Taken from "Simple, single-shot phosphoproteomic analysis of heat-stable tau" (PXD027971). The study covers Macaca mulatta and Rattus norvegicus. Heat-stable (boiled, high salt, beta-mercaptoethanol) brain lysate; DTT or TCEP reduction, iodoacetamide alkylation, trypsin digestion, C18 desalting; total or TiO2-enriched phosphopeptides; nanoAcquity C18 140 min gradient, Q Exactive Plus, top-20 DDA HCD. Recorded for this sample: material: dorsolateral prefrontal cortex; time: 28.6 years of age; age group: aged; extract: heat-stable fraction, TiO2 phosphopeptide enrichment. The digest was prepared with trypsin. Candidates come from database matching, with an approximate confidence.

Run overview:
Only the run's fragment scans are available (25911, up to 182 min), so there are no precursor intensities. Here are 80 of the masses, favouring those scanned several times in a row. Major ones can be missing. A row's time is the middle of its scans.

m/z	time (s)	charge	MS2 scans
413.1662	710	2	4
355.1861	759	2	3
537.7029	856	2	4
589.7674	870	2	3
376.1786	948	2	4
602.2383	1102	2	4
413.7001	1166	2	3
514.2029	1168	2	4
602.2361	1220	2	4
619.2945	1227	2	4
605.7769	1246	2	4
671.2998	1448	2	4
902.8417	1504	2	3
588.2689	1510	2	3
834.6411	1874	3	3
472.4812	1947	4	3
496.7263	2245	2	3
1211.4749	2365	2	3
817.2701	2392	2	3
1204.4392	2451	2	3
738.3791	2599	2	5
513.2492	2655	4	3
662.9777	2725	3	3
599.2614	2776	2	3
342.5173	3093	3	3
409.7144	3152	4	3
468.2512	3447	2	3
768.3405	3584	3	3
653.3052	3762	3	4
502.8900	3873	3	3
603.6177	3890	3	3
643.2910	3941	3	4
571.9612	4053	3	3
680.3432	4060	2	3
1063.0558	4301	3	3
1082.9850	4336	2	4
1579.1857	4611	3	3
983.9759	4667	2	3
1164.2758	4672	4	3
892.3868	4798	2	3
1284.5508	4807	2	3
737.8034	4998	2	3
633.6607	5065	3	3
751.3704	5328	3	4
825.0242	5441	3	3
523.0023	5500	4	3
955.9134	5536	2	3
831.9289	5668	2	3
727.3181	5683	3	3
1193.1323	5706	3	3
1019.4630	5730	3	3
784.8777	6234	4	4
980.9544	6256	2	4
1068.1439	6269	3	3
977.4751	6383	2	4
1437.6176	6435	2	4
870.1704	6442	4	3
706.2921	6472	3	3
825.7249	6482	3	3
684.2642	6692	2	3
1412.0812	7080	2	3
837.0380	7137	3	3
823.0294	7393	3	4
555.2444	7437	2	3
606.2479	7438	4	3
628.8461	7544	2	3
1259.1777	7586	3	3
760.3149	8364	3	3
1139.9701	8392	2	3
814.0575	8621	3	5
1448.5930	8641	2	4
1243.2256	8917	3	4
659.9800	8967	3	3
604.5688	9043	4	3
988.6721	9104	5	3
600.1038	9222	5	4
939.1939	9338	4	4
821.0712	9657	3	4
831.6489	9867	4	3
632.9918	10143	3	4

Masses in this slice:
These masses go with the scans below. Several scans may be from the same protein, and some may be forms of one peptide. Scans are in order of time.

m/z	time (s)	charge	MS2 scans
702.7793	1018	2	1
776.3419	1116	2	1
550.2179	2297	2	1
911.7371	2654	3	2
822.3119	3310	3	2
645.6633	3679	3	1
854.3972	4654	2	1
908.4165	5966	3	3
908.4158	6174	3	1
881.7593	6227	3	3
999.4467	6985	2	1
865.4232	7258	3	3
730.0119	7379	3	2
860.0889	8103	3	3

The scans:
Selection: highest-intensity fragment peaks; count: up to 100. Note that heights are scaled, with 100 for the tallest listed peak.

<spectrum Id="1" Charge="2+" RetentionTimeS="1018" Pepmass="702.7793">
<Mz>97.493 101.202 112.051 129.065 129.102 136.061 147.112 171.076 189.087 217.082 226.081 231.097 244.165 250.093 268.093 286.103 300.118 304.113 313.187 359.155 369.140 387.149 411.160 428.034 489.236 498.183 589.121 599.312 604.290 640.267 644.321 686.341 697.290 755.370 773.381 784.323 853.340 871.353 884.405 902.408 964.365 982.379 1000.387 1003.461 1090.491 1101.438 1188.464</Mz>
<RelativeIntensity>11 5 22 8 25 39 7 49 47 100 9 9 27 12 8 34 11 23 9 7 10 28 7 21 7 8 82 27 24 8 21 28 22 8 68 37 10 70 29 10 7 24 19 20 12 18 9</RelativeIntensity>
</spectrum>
Putative peptide: TDSTESSGTQS(ph)PK (high)
Protein: Adenomatous polyposis coli protein (EGK_16751, G7MVJ3)
Interpreted peaks: 217.082 b2+, 871.353 y8+, 773.381 y8-H3PO4+, 189.087 a2+, 784.323 y7+, 286.103 b3-H2O+, 387.149 b4-H2O+, 686.341 y7-H3PO4+, 244.165 y2+, 599.312 y6-H3PO4+, 129.102 y1-H2O+, 982.379 y9-H2O+, 304.113 b3+, 697.290 y6+, 1003.461 y10-H3PO4+, 1000.387 y9+, 1101.438 y10+, 1090.491 y11-H3PO4+, 853.340 y8-H2O+, 902.408 y9-H3PO4+, 1188.464 y11+, 231.097 int TE, 313.187 y3-H3PO4+, 640.267 y5+, 411.160 y3+, 147.112 y1+

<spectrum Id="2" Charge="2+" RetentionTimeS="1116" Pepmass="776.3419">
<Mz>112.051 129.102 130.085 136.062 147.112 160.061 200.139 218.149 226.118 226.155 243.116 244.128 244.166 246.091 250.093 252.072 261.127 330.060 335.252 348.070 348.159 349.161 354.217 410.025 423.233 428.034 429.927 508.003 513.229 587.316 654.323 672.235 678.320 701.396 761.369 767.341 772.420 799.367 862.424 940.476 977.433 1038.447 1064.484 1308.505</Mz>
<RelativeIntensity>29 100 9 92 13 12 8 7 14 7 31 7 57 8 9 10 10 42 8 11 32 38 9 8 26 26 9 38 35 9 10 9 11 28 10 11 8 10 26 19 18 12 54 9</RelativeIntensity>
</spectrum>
Putative peptide: EDDKSDTSSSQQPK (fairly high)
Protein: Protein piccolo (PCLO, F7HKA9)
Interpreted peaks: 129.102 y1-H2O+, 244.166 y2+, 1064.484 y10+, 862.424 y8+, 147.112 y1+, 767.341 precursor-H2O++, 761.369 y7+, 1308.505 b12+, 130.085 y1-NH3+, 587.316 y5+, 672.235 b6-H2O+, 226.155 y2-H2O+

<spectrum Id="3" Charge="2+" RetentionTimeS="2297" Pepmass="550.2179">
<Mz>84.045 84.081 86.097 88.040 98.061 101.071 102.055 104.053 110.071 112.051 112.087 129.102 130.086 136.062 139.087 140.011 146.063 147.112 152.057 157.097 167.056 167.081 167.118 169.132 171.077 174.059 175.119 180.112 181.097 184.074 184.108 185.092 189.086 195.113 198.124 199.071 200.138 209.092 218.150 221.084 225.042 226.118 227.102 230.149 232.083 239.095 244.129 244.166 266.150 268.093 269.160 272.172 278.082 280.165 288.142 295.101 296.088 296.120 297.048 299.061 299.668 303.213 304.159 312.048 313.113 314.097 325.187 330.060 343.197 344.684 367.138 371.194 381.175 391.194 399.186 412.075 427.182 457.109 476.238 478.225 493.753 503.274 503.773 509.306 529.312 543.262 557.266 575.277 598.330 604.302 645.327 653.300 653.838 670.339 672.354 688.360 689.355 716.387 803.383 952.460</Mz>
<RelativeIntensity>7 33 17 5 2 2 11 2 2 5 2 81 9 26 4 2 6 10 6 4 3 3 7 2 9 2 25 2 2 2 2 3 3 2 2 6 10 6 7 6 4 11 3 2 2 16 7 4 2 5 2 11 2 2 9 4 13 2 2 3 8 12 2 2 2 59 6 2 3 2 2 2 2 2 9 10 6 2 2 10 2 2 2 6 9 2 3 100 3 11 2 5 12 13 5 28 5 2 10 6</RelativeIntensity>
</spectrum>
Putative peptide: S(ph)EDLPSSER (high)
Protein: Caveolae associated protein 2 (CAVIN2, F7BLE8)
Interpreted peaks: 575.277 y5+, 314.097 b3-H3PO4+, 688.360 y6+, 175.119 y1+, 86.097 imm L/I, 102.055 imm E, 412.075 b3+, 478.225 y4+, 803.383 y7+, 288.142 y5++, 84.045 imm E-H2O, 199.071 b2-H3PO4+, 427.182 b4-H3PO4+, 88.040 imm D, 557.266 y5-H2O+, 344.684 y6++, 391.194 y3+, 140.011 a1+, 297.048 b2+, 112.087 imm R-NH3, 304.159 y2+

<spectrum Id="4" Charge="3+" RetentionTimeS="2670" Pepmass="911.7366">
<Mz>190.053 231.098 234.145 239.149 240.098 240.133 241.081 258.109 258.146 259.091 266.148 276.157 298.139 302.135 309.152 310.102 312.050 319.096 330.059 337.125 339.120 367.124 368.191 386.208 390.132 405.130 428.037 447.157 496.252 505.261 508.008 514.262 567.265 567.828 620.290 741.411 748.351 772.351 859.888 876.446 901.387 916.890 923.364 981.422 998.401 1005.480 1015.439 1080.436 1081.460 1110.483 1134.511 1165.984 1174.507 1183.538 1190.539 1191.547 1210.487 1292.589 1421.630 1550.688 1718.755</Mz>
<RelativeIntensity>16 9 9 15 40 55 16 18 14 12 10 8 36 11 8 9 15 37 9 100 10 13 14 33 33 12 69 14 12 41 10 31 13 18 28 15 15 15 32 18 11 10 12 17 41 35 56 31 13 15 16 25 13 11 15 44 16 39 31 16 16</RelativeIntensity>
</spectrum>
Putative peptide: (ac)-SQKQEEENPAEETGEEKQDTQEK (high)
Protein: Alpha-endosulfine (ENSA, A0A1D5QWW1)
Interpreted peaks: 1015.439 b8+, 1191.547 y10+, 998.401 b8-NH3+, 505.261 y4+, 240.098 b2-H2O+, 1292.589 y11+, 298.139 int PAE, 1005.480 y8+, 386.208 b3+, 859.888 y15++, 1421.630 y12+, 514.262 b4+, 620.290 y5+, 1165.984 y20-NH3++, 258.109 b2+, 876.446 y7+, 981.422 y17++, 1134.511 y9+, 1718.755 y15+, 1550.688 y13+, 241.081 b2-NH3+, 748.351 y6+, 772.351 b6+, 1110.483 y19++, 258.146 y2-H2O+, 368.191 b3-H2O+, 1174.507 y20++, 496.252 b4-H2O+, 259.091 int EE, 901.387 b7+, 302.135 y5-NH3++, 1183.538 b10+, 231.098 int ET, 276.157 y2+

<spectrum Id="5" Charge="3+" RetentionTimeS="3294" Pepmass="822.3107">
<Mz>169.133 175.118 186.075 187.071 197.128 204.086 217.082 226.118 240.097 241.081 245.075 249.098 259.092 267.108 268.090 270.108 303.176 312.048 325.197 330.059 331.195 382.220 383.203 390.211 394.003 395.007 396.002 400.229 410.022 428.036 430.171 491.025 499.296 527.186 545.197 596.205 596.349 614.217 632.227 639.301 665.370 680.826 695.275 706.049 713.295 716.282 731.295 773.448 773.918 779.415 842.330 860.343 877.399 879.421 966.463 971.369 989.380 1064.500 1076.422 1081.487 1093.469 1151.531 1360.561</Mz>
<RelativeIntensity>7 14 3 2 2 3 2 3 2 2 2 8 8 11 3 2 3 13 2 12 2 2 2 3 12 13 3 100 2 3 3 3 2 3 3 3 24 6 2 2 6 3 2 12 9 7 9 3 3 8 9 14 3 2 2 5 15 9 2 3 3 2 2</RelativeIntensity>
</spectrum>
Putative peptide: EHYDSVEESS(ph)ESENS(ph)PVPQR (medium); alternatively EHYDSVEES(ph)SESENS(ph)PVPQR (very low); alternatively EHYDSVEESSES(ph)ENS(ph)PVPQR (very low)
Protein: Protein piccolo (PCLO, F7HKA9)
Interpreted peaks for the first candidate: 400.229 y3+, 596.349 y5+, 989.380 b8+, 175.118 y1+, 860.343 b7+, 267.108 b2+, 713.295 b6-H2O+, 731.295 b6+, 842.330 b7-H2O+, 779.415 y7-H3PO4+, 259.092 int EE, 249.098 b2-H2O+, 169.133 int PV-CO, 665.370 y6-H3PO4+, 614.217 b5-H2O+, 971.369 b8-H2O+, 303.176 y2+, 226.118 int PQ, 1093.469 y9+, 545.197 b4+, 877.399 y7+, 527.186 b4-H2O+, 390.211 y7-H3PO4++, 430.171 b3+, 241.081 int EE-H2O, 1076.422 b9+, 499.296 y4+, 383.203 y3-NH3+, 632.227 b5+, 197.128 int PV, 382.220 y3-H2O+, 217.082 int ES

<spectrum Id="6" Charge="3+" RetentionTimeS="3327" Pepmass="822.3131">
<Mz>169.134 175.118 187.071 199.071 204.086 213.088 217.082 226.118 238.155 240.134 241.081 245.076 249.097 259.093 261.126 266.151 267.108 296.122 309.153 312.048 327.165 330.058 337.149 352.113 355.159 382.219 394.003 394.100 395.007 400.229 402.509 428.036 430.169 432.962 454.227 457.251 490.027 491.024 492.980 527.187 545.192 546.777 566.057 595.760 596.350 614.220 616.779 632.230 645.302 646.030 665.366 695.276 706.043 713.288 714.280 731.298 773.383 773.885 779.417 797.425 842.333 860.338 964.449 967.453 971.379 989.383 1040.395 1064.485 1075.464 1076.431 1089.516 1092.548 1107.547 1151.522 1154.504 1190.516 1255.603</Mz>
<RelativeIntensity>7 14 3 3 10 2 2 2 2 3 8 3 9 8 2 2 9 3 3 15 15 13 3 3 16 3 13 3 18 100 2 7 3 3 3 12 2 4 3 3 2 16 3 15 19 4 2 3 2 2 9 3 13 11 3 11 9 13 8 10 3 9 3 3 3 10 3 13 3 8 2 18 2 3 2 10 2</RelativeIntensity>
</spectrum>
Putative peptide: EHYDSVEESSES(ph)ENS(ph)PVPQR (medium); alternatively EHYDSVEESS(ph)ESENS(ph)PVPQR (very low); alternatively EHYDSVEES(ph)SESENS(ph)PVPQR (very low)
Protein: Protein piccolo (PCLO, F7HKA9)
Interpreted peaks for the first candidate: 400.229 y3+, 596.350 y5+, 175.118 y1+, 713.288 b6-H2O+, 731.298 b6+, 989.383 b8+, 665.366 y6-H3PO4+, 860.338 b7+, 249.097 b2-H2O+, 267.108 b2+, 779.417 y7-H3PO4+, 241.081 int EE-H2O, 259.093 int EE, 614.220 b5-H2O+, 842.333 b7-H2O+, 199.071 int ES-H2O, 430.169 b3+, 1075.464 y9-H3PO4+, 527.187 b4-H2O+, 382.219 y3-H2O+, 971.379 b8-H2O+, 632.230 b5+, 217.082 int ES, 226.118 int PQ

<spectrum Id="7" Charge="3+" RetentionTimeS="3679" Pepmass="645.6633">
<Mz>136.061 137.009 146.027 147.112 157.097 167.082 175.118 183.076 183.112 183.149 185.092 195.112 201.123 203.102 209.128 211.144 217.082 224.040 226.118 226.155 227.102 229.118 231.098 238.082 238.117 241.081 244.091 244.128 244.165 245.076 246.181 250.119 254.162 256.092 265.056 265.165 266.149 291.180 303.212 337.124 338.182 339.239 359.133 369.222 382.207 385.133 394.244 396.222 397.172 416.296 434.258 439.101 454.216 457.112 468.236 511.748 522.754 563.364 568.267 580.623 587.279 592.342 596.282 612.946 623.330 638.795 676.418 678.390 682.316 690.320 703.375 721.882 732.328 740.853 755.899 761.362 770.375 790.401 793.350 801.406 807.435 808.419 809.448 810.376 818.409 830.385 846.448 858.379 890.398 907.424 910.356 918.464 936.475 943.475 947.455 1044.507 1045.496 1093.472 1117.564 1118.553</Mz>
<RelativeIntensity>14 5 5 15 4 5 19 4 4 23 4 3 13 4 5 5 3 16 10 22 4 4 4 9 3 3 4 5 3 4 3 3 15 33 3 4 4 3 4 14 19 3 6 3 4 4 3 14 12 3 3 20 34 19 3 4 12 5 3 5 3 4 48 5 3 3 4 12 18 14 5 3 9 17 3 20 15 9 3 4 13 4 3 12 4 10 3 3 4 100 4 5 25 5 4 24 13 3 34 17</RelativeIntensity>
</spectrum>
Putative peptide: KPTS(ph)PVKPIPQNTEYR (fairly high)
Protein: Adenomatous polyposis coli protein (EGK_16751, G7MVJ3)
Interpreted peaks: 907.424 y7+, 454.216 y7++, 1117.564 y9+, 226.155 b2+, 175.118 y1+, 338.182 y2+, 682.316 y5+, 396.222 b4-H3PO4+, 690.320 b6+, 397.172 y6-NH3++, 810.376 y6+, 790.401 b14-H2O++, 209.128 b2-NH3+, 818.409 b7+, 890.398 y7-NH3+, 592.342 b6-H3PO4+, 568.267 y4+, 339.239 int KPI, 623.330 y10++, 793.350 y6-NH3+, 755.899 y13-H3PO4++

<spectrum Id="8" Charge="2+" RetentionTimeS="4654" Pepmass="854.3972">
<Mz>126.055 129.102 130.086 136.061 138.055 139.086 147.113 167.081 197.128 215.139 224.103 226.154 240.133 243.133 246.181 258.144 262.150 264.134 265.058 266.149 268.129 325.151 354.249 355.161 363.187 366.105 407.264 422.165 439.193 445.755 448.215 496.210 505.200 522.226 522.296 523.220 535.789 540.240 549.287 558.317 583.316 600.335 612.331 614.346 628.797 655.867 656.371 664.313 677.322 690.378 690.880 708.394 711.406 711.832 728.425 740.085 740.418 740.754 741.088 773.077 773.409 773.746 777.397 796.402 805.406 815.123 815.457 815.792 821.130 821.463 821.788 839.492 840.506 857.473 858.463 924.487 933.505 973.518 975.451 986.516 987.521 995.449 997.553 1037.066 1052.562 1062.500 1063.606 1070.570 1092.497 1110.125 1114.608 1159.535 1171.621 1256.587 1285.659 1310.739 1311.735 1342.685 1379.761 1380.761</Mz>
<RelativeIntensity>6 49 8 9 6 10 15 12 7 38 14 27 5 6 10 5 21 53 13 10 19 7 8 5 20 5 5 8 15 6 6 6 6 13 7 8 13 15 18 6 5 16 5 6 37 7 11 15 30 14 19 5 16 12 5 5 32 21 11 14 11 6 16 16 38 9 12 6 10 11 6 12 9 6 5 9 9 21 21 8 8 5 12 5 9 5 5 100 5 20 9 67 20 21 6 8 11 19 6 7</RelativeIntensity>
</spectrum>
Putative peptide: S(ph)PTGNTPPVIDSVSEK (high)
Protein: Adenomatous polyposis coli protein (EGK_16751, G7MVJ3)
Interpreted peaks: 1070.570 y10+, 129.102 y1-H2O+, 805.406 precursor-H3PO4++, 973.518 y9+, 363.187 y3+, 1171.621 y11+, 268.129 b3-H3PO4+, 1342.685 y13+, 549.287 y5+, 777.397 y7+, 540.240 b6-H3PO4+, 439.193 b5-H3PO4+, 147.113 y1+, 664.313 y6+, 535.789 y10++, 265.058 b2+, 167.081 b2-H3PO4+, 1052.562 y10-H2O+, 130.086 y1-NH3+, 325.151 b4-H3PO4+, 1285.659 y12+, 407.264 int PPVI, 258.144 y2-H2O+, 858.463 y8-H2O+, 366.105 b3+

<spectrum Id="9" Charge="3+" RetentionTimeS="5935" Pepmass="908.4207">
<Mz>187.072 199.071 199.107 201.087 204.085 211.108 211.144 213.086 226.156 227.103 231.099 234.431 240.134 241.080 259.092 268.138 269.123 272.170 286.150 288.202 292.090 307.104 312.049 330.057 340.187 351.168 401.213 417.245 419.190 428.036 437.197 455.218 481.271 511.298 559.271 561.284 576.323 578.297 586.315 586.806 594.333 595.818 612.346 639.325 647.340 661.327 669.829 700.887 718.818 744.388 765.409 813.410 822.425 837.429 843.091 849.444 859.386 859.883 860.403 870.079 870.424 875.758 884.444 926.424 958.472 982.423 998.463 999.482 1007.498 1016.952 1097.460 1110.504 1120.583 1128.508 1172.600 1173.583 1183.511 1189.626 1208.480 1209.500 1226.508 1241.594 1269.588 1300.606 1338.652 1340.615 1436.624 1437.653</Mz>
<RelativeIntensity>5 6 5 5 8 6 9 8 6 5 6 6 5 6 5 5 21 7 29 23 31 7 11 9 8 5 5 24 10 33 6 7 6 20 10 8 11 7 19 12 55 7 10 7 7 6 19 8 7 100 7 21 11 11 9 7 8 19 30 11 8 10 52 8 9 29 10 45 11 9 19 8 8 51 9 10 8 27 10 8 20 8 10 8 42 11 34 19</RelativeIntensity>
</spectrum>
Putative peptide: ERPKTPPSNLS(ph)PIEDAS(ph)PTEELR (medium); alternatively ERPKTPPS(ph)NLSPIEDAS(ph)PTEELR (very low)
Protein: Protein piccolo (PCLO, F7HKA9)
Interpreted peaks for the first candidate: 744.388 y6+, 594.333 b5-H2O+, 884.444 y8-H3PO4+, 1128.508 y10-H3PO4+, 999.482 y9-H3PO4+, 1338.652 y12-H3PO4+, 1436.624 y12+, 286.150 b2+, 982.423 y8+, 1189.626 b11-H3PO4+, 417.245 y3+, 288.202 y2+, 813.410 y7-H3PO4+, 269.123 b2-NH3+, 511.298 b4+, 1097.460 y9+, 669.829 y12-H3PO4++, 822.425 b15-H3PO4++, 1269.588 b11-H2O+, 612.346 b5+, 875.758 precursor-H3PO4+++, 1208.480 y10-H2O+, 211.144 int PI, 213.086 int TE-H2O, 340.187 int PIE, 1241.594 y11-H3PO4+, 647.340 y5+, 718.818 y12++, 241.080 int EE-H2O, 231.099 int TE, 226.156 int PK, 268.138 b2-H2O+, 187.072 int DA, 199.107 int TP, 259.092 int EE

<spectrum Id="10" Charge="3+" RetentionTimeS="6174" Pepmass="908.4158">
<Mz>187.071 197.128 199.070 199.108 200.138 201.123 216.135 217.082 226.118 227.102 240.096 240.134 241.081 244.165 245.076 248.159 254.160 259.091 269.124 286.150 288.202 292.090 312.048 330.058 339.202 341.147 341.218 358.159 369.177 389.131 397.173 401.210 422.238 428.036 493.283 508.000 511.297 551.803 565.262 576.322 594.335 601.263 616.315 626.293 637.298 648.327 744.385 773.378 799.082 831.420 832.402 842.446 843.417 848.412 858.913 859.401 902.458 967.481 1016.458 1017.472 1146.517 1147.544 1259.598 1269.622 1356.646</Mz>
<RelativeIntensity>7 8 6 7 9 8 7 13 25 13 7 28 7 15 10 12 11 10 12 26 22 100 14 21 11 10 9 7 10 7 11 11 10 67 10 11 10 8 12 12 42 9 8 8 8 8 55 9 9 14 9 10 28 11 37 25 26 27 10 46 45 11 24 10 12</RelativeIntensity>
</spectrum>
Putative peptide: ERPKT(ph)PPSNLS(ph)PIEDASPTEELR (fairly high)
Protein: Protein piccolo (PCLO, F7HKA9)
Interpreted peaks: 744.385 y6+, 1017.472 y9+, 1146.517 y10+, 594.335 b5-H3PO4+, 967.481 y18-H3PO4++, 286.150 b2+, 902.458 y8+, 1259.598 y11+, 288.202 y2+, 831.420 y7+, 269.124 b2-NH3+, 1356.646 y12+, 565.262 y10-NH3++, 1016.458 y18++, 1269.622 b11-H3PO4+, 511.297 b4+, 493.283 b4-H2O+, 551.803 b10-H3PO4++, 358.159 int IED

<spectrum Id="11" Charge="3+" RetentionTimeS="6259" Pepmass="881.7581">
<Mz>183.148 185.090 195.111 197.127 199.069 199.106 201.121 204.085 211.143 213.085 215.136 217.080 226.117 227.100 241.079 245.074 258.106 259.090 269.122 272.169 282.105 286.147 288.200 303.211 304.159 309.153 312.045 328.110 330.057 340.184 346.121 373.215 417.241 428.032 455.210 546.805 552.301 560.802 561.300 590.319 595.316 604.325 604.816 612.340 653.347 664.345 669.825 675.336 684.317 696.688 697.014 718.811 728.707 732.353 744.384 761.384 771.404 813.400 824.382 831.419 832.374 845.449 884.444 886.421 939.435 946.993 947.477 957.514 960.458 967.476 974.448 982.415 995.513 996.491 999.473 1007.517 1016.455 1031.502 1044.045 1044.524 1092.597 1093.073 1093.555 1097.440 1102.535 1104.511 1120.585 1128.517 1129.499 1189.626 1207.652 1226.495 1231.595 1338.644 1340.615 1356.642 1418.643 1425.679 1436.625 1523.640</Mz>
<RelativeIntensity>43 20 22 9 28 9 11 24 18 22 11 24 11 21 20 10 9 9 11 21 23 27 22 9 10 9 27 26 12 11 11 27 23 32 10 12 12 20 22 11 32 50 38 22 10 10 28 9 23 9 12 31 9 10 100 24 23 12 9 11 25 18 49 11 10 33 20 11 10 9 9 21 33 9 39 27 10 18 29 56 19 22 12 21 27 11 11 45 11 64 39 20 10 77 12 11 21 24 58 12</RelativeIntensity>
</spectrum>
Relative to scan 10, the neutral mass is about 79.97 Da lighter. The peaks in common include that scan's b2+, y2+, y6+ and y18++.
Putative peptide: ERPKTPPSNLSPIEDAS(ph)PTEELR (high)
Protein: Protein piccolo (PCLO, F7HKA9)
Interpreted peaks: 744.384 y6+, 1338.644 y12-H3PO4+, 1189.626 b11-H2O+, 1436.625 y12+, 604.325 b11++, 884.444 y8-H3PO4+, 1128.517 y10-H3PO4+, 183.148 int PI-CO, 999.473 y9-H3PO4+, 595.316 b5-NH3+, 718.811 y12++, 669.825 y12-H3PO4++, 1007.517 b9+, 286.147 b2+, 1425.679 y13-H3PO4+, 217.080 int ED-CO, 417.241 y3+, 288.200 y2+, 195.111 int PP, 612.340 b5+, 561.300 b10++ isotope, 982.415 y8+, 1097.440 y9+, 560.802 b10++, 1226.495 y10+, 241.079 int EE-H2O, 185.090 int PS, 211.143 int PI, 813.400 y7-H3PO4+, 1523.640 y13+, 269.122 b2-NH3+, 831.419 b15++, 340.184 int PIE, 1120.585 b10+, 201.121 int LS, 455.210 int PIED, 1016.455 y18++, 245.074 int ED, 967.476 y18-H3PO4++, 259.090 int EE, 199.106 int TP

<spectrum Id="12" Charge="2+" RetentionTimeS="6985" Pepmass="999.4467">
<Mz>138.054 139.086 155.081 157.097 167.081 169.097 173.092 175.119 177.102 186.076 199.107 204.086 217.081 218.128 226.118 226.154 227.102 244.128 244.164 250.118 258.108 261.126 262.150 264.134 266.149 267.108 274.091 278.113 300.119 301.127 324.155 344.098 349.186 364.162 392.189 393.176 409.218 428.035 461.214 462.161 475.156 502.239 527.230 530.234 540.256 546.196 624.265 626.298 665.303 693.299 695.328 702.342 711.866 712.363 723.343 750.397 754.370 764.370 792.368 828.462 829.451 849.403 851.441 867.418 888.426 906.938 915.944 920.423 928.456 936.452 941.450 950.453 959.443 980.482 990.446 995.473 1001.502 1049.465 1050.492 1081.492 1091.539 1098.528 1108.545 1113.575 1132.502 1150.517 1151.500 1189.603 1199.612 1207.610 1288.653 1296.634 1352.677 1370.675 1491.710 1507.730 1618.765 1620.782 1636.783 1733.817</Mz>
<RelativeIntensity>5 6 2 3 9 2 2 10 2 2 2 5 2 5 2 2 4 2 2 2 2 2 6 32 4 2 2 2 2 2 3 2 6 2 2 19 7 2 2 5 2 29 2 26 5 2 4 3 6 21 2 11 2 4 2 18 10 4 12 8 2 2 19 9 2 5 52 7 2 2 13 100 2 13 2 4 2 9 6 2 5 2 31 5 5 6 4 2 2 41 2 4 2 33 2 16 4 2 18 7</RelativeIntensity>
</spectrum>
Putative peptide: S(ph)PPEHYVQETPLMFSR (high)
Protein: Adenomatous polyposis coli protein (EGK_16751, G7MVJ3)
Interpreted peaks: 950.453 precursor-H3PO4++, 915.944 y15++, 1207.610 y10+, 1370.675 y11+, 264.134 b3-H3PO4+, 1108.545 y9+, 530.234 b5-H3PO4+, 693.299 b6-H3PO4+, 851.441 y7+, 393.176 b4-H3PO4+, 1636.783 y13+, 750.397 y6+, 1507.730 y12+, 980.482 y8+, 792.368 b7-H3PO4+, 754.370 y12++, 175.119 y1+, 1049.465 b9-H3PO4+, 867.418 y14++, 167.081 b2-H3PO4+, 1733.817 y14+, 409.218 y3+, 920.423 b8-H3PO4+, 262.150 y2+, 1150.517 b10-H3PO4+, 540.256 y4+, 906.938 y15-H2O++, 227.102 int PE, 1618.765 y13-H2O+, 324.155 int PPE, 723.343 int PPEHYV, 267.108 int EH, 1189.603 y10-H2O+, 258.108 int QE, 344.098 b3-H2O+, 199.107 int TP, 392.189 y3-NH3+, 301.127 int HY, 990.446 precursor-H2O++, 461.214 int PPEH, 364.162 int PEH

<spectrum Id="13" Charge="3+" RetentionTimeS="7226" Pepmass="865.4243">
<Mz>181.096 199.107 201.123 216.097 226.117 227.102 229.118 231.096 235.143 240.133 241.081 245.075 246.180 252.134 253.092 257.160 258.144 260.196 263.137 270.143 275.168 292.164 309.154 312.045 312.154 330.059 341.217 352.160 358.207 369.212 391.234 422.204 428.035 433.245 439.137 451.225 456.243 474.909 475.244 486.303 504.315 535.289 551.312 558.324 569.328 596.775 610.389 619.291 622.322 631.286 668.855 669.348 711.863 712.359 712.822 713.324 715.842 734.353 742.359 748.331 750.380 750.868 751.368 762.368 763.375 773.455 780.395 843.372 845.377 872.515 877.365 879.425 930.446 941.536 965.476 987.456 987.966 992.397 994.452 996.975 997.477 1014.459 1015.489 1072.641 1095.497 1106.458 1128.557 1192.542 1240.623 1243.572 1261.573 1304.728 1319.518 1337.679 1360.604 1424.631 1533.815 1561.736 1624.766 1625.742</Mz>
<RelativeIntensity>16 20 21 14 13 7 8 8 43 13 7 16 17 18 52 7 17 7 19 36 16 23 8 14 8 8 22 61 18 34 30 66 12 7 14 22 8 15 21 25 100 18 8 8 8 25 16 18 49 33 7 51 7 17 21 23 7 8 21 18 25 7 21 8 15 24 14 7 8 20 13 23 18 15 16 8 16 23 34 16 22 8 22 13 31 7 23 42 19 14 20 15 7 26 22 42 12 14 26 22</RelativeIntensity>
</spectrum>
Putative peptide: VYKLPTAVSLYS(ph)PTDEQSIM(ox)QK (high)
Protein: Protein piccolo (PCLO, F7HKA9)
Interpreted peaks: 504.315 b4+, 422.204 y3+, 622.322 y5+, 235.143 a2+, 1424.631 y12-H3PO4+, 1192.542 y10+, 270.143 int PTA, 994.452 y8+, 369.212 int PTAV, 631.286 y11-H3PO4++, 1095.497 y9+, 391.234 b3+, 1624.766 y14-H3PO4+, 750.380 y6+, 596.775 y10++, 486.303 b4-H2O+, 773.455 b7+, 292.164 int YK, 879.425 y7+, 713.324 y12-H3PO4++ isotope, 997.477 y18-H3PO4++ isotope, 201.123 int SL, 712.822 y12-H3PO4++, 199.107 int PT, 1261.573 y11-H3PO4+, 872.515 b8+, 263.137 b2+, 535.289 y4+, 358.207 y3-CH4SO+, 252.134 int PTA-H2O, 930.446 y8-CH4SO+, 258.144 y2-NH3+, 181.096 int PT-H2O, 275.168 y2+, 996.975 y18-H3PO4++, 245.075 int DE, 941.536 b9-H2O+, 1304.728 b12-H3PO4+, 216.097 int QS, 1072.641 b10+, 456.243 int PTAVS, 569.328 int PTAVSL, 558.324 y5-CH4SO+, 257.160 y2-H2O+

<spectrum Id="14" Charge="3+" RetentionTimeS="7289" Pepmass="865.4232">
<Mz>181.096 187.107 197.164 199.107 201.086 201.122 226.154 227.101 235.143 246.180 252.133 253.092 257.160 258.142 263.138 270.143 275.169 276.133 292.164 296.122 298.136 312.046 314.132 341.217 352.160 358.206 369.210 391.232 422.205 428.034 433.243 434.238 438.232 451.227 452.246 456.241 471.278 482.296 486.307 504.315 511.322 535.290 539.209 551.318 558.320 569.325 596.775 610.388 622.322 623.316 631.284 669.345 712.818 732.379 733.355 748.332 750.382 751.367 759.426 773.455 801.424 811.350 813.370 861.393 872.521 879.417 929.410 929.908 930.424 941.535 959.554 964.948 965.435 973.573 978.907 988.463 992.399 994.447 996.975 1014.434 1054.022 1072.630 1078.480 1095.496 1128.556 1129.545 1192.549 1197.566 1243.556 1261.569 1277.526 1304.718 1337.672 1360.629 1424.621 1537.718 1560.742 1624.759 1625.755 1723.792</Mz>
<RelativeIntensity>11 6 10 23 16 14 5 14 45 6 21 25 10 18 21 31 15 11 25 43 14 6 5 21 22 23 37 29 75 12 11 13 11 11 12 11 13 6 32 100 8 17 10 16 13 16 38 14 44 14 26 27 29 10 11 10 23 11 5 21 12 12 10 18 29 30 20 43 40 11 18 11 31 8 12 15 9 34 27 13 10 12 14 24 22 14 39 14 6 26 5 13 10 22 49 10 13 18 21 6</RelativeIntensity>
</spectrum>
Same precursor as scan 13. Recurring here: scan 13's y4+, y5+, y6+, y7+, y8+, y9+, y10+ and y10++.
Putative peptide: VYKLPTAVSLYS(ph)PTDEQSIM(ox)QK (high)
Protein: Protein piccolo (PCLO, F7HKA9)
Interpreted peaks: 504.315 b4+, 422.205 y3+, 1424.621 y12-H3PO4+, 235.143 a2+, 622.322 y5+, 296.122 int PTD-H2O, 1192.549 y10+, 596.775 y10++, 369.210 int PTAV, 994.447 y8+, 486.307 b4-H2O+, 270.143 int PTA, 879.417 y7+, 391.232 b3+, 712.818 y12-H3PO4++, 872.521 b8+, 996.975 y18-H3PO4++, 1261.569 y11-H3PO4+, 631.284 y11-H3PO4++, 292.164 int YK, 1095.496 y9+, 750.382 y6+, 199.107 int PT, 358.206 y3-CH4SO+, 1128.556 y10-CH4SO+, 773.455 b7+, 263.138 b2+, 252.133 int PTA-H2O, 1625.755 y14-H3PO4+ isotope, 959.554 b9+, 258.142 y2-NH3+, 1624.759 y14-H3PO4+, 535.290 y4+, 569.325 int PTAVSL, 275.169 y2+, 1078.480 y9-NH3+, 201.122 int SL, 1304.718 b12-H3PO4+, 471.278 b9-H2O++, 558.320 y5-CH4SO+, 1072.630 b10+, 733.355 y6-NH3+, 181.096 int PT-H2O, 941.535 b9-H2O+, 456.241 int PTAVS, 1537.718 y13-H3PO4+, 257.160 y2-H2O+, 187.107 int VS, 314.132 int PTD

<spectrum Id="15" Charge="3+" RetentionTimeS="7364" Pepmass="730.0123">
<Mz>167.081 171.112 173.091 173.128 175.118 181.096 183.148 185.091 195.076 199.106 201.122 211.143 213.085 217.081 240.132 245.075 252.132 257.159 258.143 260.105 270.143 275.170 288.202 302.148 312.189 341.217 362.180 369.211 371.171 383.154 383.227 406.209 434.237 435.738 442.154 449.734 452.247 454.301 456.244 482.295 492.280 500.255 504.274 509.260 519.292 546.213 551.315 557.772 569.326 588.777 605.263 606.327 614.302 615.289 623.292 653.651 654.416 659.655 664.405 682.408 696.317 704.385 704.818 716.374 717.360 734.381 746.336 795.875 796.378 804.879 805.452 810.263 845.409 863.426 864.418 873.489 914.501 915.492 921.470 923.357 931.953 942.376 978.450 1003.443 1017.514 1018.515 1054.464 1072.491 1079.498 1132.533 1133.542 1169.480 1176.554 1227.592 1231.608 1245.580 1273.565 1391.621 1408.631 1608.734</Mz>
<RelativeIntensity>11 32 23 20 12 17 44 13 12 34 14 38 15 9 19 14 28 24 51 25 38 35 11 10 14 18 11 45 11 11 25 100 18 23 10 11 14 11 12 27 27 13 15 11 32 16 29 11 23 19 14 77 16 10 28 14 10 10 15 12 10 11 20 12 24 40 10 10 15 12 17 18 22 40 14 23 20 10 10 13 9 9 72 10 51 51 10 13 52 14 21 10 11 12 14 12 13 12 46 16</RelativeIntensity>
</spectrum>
Putative peptide: LPTAVSLYS(ph)PTDEQSIMQK (high)
Protein: Protein piccolo (PCLO, F7HKA9)
Interpreted peaks: 406.209 y3+, 606.327 y5+, 978.450 y8+, 1079.498 y9+, 258.143 y2-NH3+, 1408.631 y12-H3PO4+, 369.211 int PTAV, 183.148 a2+, 734.381 y6+, 863.426 y7+, 270.143 int PTA, 211.143 b2+, 275.170 y2+, 199.106 int PT, 171.112 int AV, 519.292 y4+, 551.315 b6-H2O+, 252.132 int PTA-H2O, 623.292 y11-H3PO4++, 482.295 b5+, 383.227 b4+, 260.105 int MQ, 257.159 y2-H2O+, 717.360 y6-NH3+, 173.091 int TA, 569.326 b6+, 845.409 y7-H2O+, 704.818 y12-H3PO4++, 914.501 b9-H3PO4+, 173.128 int SL-CO, 588.777 y10++, 181.096 int PT-H2O, 1608.734 y14-H3PO4+, 664.405 b7-H2O+, 201.122 int SL, 245.075 int DE, 312.189 b3+, 682.408 b7+, 716.374 y6-H2O+, 804.879 y14-H3PO4++, 456.244 int PTAVS, 1245.580 y11-H3PO4+, 1176.554 y10+, 454.301 a5+, 654.416 a7+, 217.081 int TD

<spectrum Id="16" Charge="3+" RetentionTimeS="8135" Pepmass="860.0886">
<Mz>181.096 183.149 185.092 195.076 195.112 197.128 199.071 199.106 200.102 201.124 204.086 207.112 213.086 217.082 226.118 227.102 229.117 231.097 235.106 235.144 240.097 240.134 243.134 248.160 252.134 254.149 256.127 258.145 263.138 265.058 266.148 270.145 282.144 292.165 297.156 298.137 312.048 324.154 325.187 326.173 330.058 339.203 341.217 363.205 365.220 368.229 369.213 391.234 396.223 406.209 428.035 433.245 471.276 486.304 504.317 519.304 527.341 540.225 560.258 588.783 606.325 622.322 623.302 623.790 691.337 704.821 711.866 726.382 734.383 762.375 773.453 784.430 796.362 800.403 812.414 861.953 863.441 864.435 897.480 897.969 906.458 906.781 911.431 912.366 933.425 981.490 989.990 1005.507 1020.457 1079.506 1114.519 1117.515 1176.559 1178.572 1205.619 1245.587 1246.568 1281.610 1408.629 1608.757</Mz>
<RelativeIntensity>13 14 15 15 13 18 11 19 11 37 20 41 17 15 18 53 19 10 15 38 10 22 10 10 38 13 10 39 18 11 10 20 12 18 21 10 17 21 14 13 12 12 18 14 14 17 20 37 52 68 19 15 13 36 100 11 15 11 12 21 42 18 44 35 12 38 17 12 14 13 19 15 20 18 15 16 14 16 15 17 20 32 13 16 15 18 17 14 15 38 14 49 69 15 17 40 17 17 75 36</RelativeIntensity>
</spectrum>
Putative peptide: VYKLPTAVS(ph)LYSPTDEQSIMQK (low); alternatively VYKLPTAVSLYS(ph)PTDEQSIMQK (low)
Protein: Protein piccolo (PCLO, F7HKA9)
Interpreted peaks for the first candidate: 504.317 b4+, 1408.629 y12-H2O+, 1176.559 y10+, 406.209 y3+, 623.302 y11-H2O++, 606.325 y5+, 1245.587 y11-H2O+, 258.145 y2-NH3+, 252.134 int PTA-H2O, 235.144 a2+, 1079.506 y9+, 704.821 y12-H2O++, 391.234 b3+, 1608.757 y14-H3PO4+, 486.304 b4-H2O+, 623.790 y11-NH3++, 588.783 y10++, 369.213 int PTAV, 270.145 int PTA, 773.453 b7+, 981.490 b18-H3PO4++, 263.138 b2+, 1246.568 y11-NH3+, 863.441 y7+, 734.383 y6+, 471.276 b9-H3PO4++, 519.304 y4+

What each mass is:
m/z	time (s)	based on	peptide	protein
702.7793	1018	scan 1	TDSTESSGTQS(ph)PK	Adenomatous polyposis coli protein (G7MVJ3)
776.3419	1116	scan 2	EDDKSDTSSSQQPK	PCLO
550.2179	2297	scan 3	S(ph)EDLPSSER	CAVIN2
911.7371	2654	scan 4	(ac)-SQKQEEENPAEETGEEKQDTQEK	ENSA
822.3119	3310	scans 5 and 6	EHYDSVEESS(ph)ESENS(ph)PVPQR (site uncertain)	PCLO
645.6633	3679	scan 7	KPTS(ph)PVKPIPQNTEYR	Adenomatous polyposis coli protein (G7MVJ3)
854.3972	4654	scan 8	S(ph)PTGNTPPVIDSVSEK	Adenomatous polyposis coli protein (G7MVJ3)
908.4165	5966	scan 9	ERPKTPPSNLS(ph)PIEDAS(ph)PTEELR (site uncertain)	PCLO
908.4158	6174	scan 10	ERPKT(ph)PPSNLS(ph)PIEDASPTEELR	PCLO
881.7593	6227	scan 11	ERPKTPPSNLSPIEDAS(ph)PTEELR	PCLO
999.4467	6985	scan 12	S(ph)PPEHYVQETPLMFSR	Adenomatous polyposis coli protein (G7MVJ3)
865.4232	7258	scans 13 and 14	VYKLPTAVSLYS(ph)PTDEQSIM(ox)QK	PCLO
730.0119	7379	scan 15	LPTAVSLYS(ph)PTDEQSIMQK	PCLO
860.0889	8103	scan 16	VYKLPTAVS(ph)LYSPTDEQSIMQK (site uncertain)	PCLO

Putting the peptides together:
- Scans 1, 7, 8 and 12: 4 peptides of Adenomatous polyposis coli protein (EGK_16751, G7MVJ3). These scans cover residues 1465-1480, 1865-1880, 2769-2784 and 2914-2926 of its 2937 residues.
- Scans 2, 5, 6, 9, 10, 11, 13, 14, 15 and 16: 5 peptides of Protein piccolo (PCLO, F7HKA9). These scans cover residues 1320-1333, 1486-1505, 1799-1821 and 1861-1882 of its 5181 residues.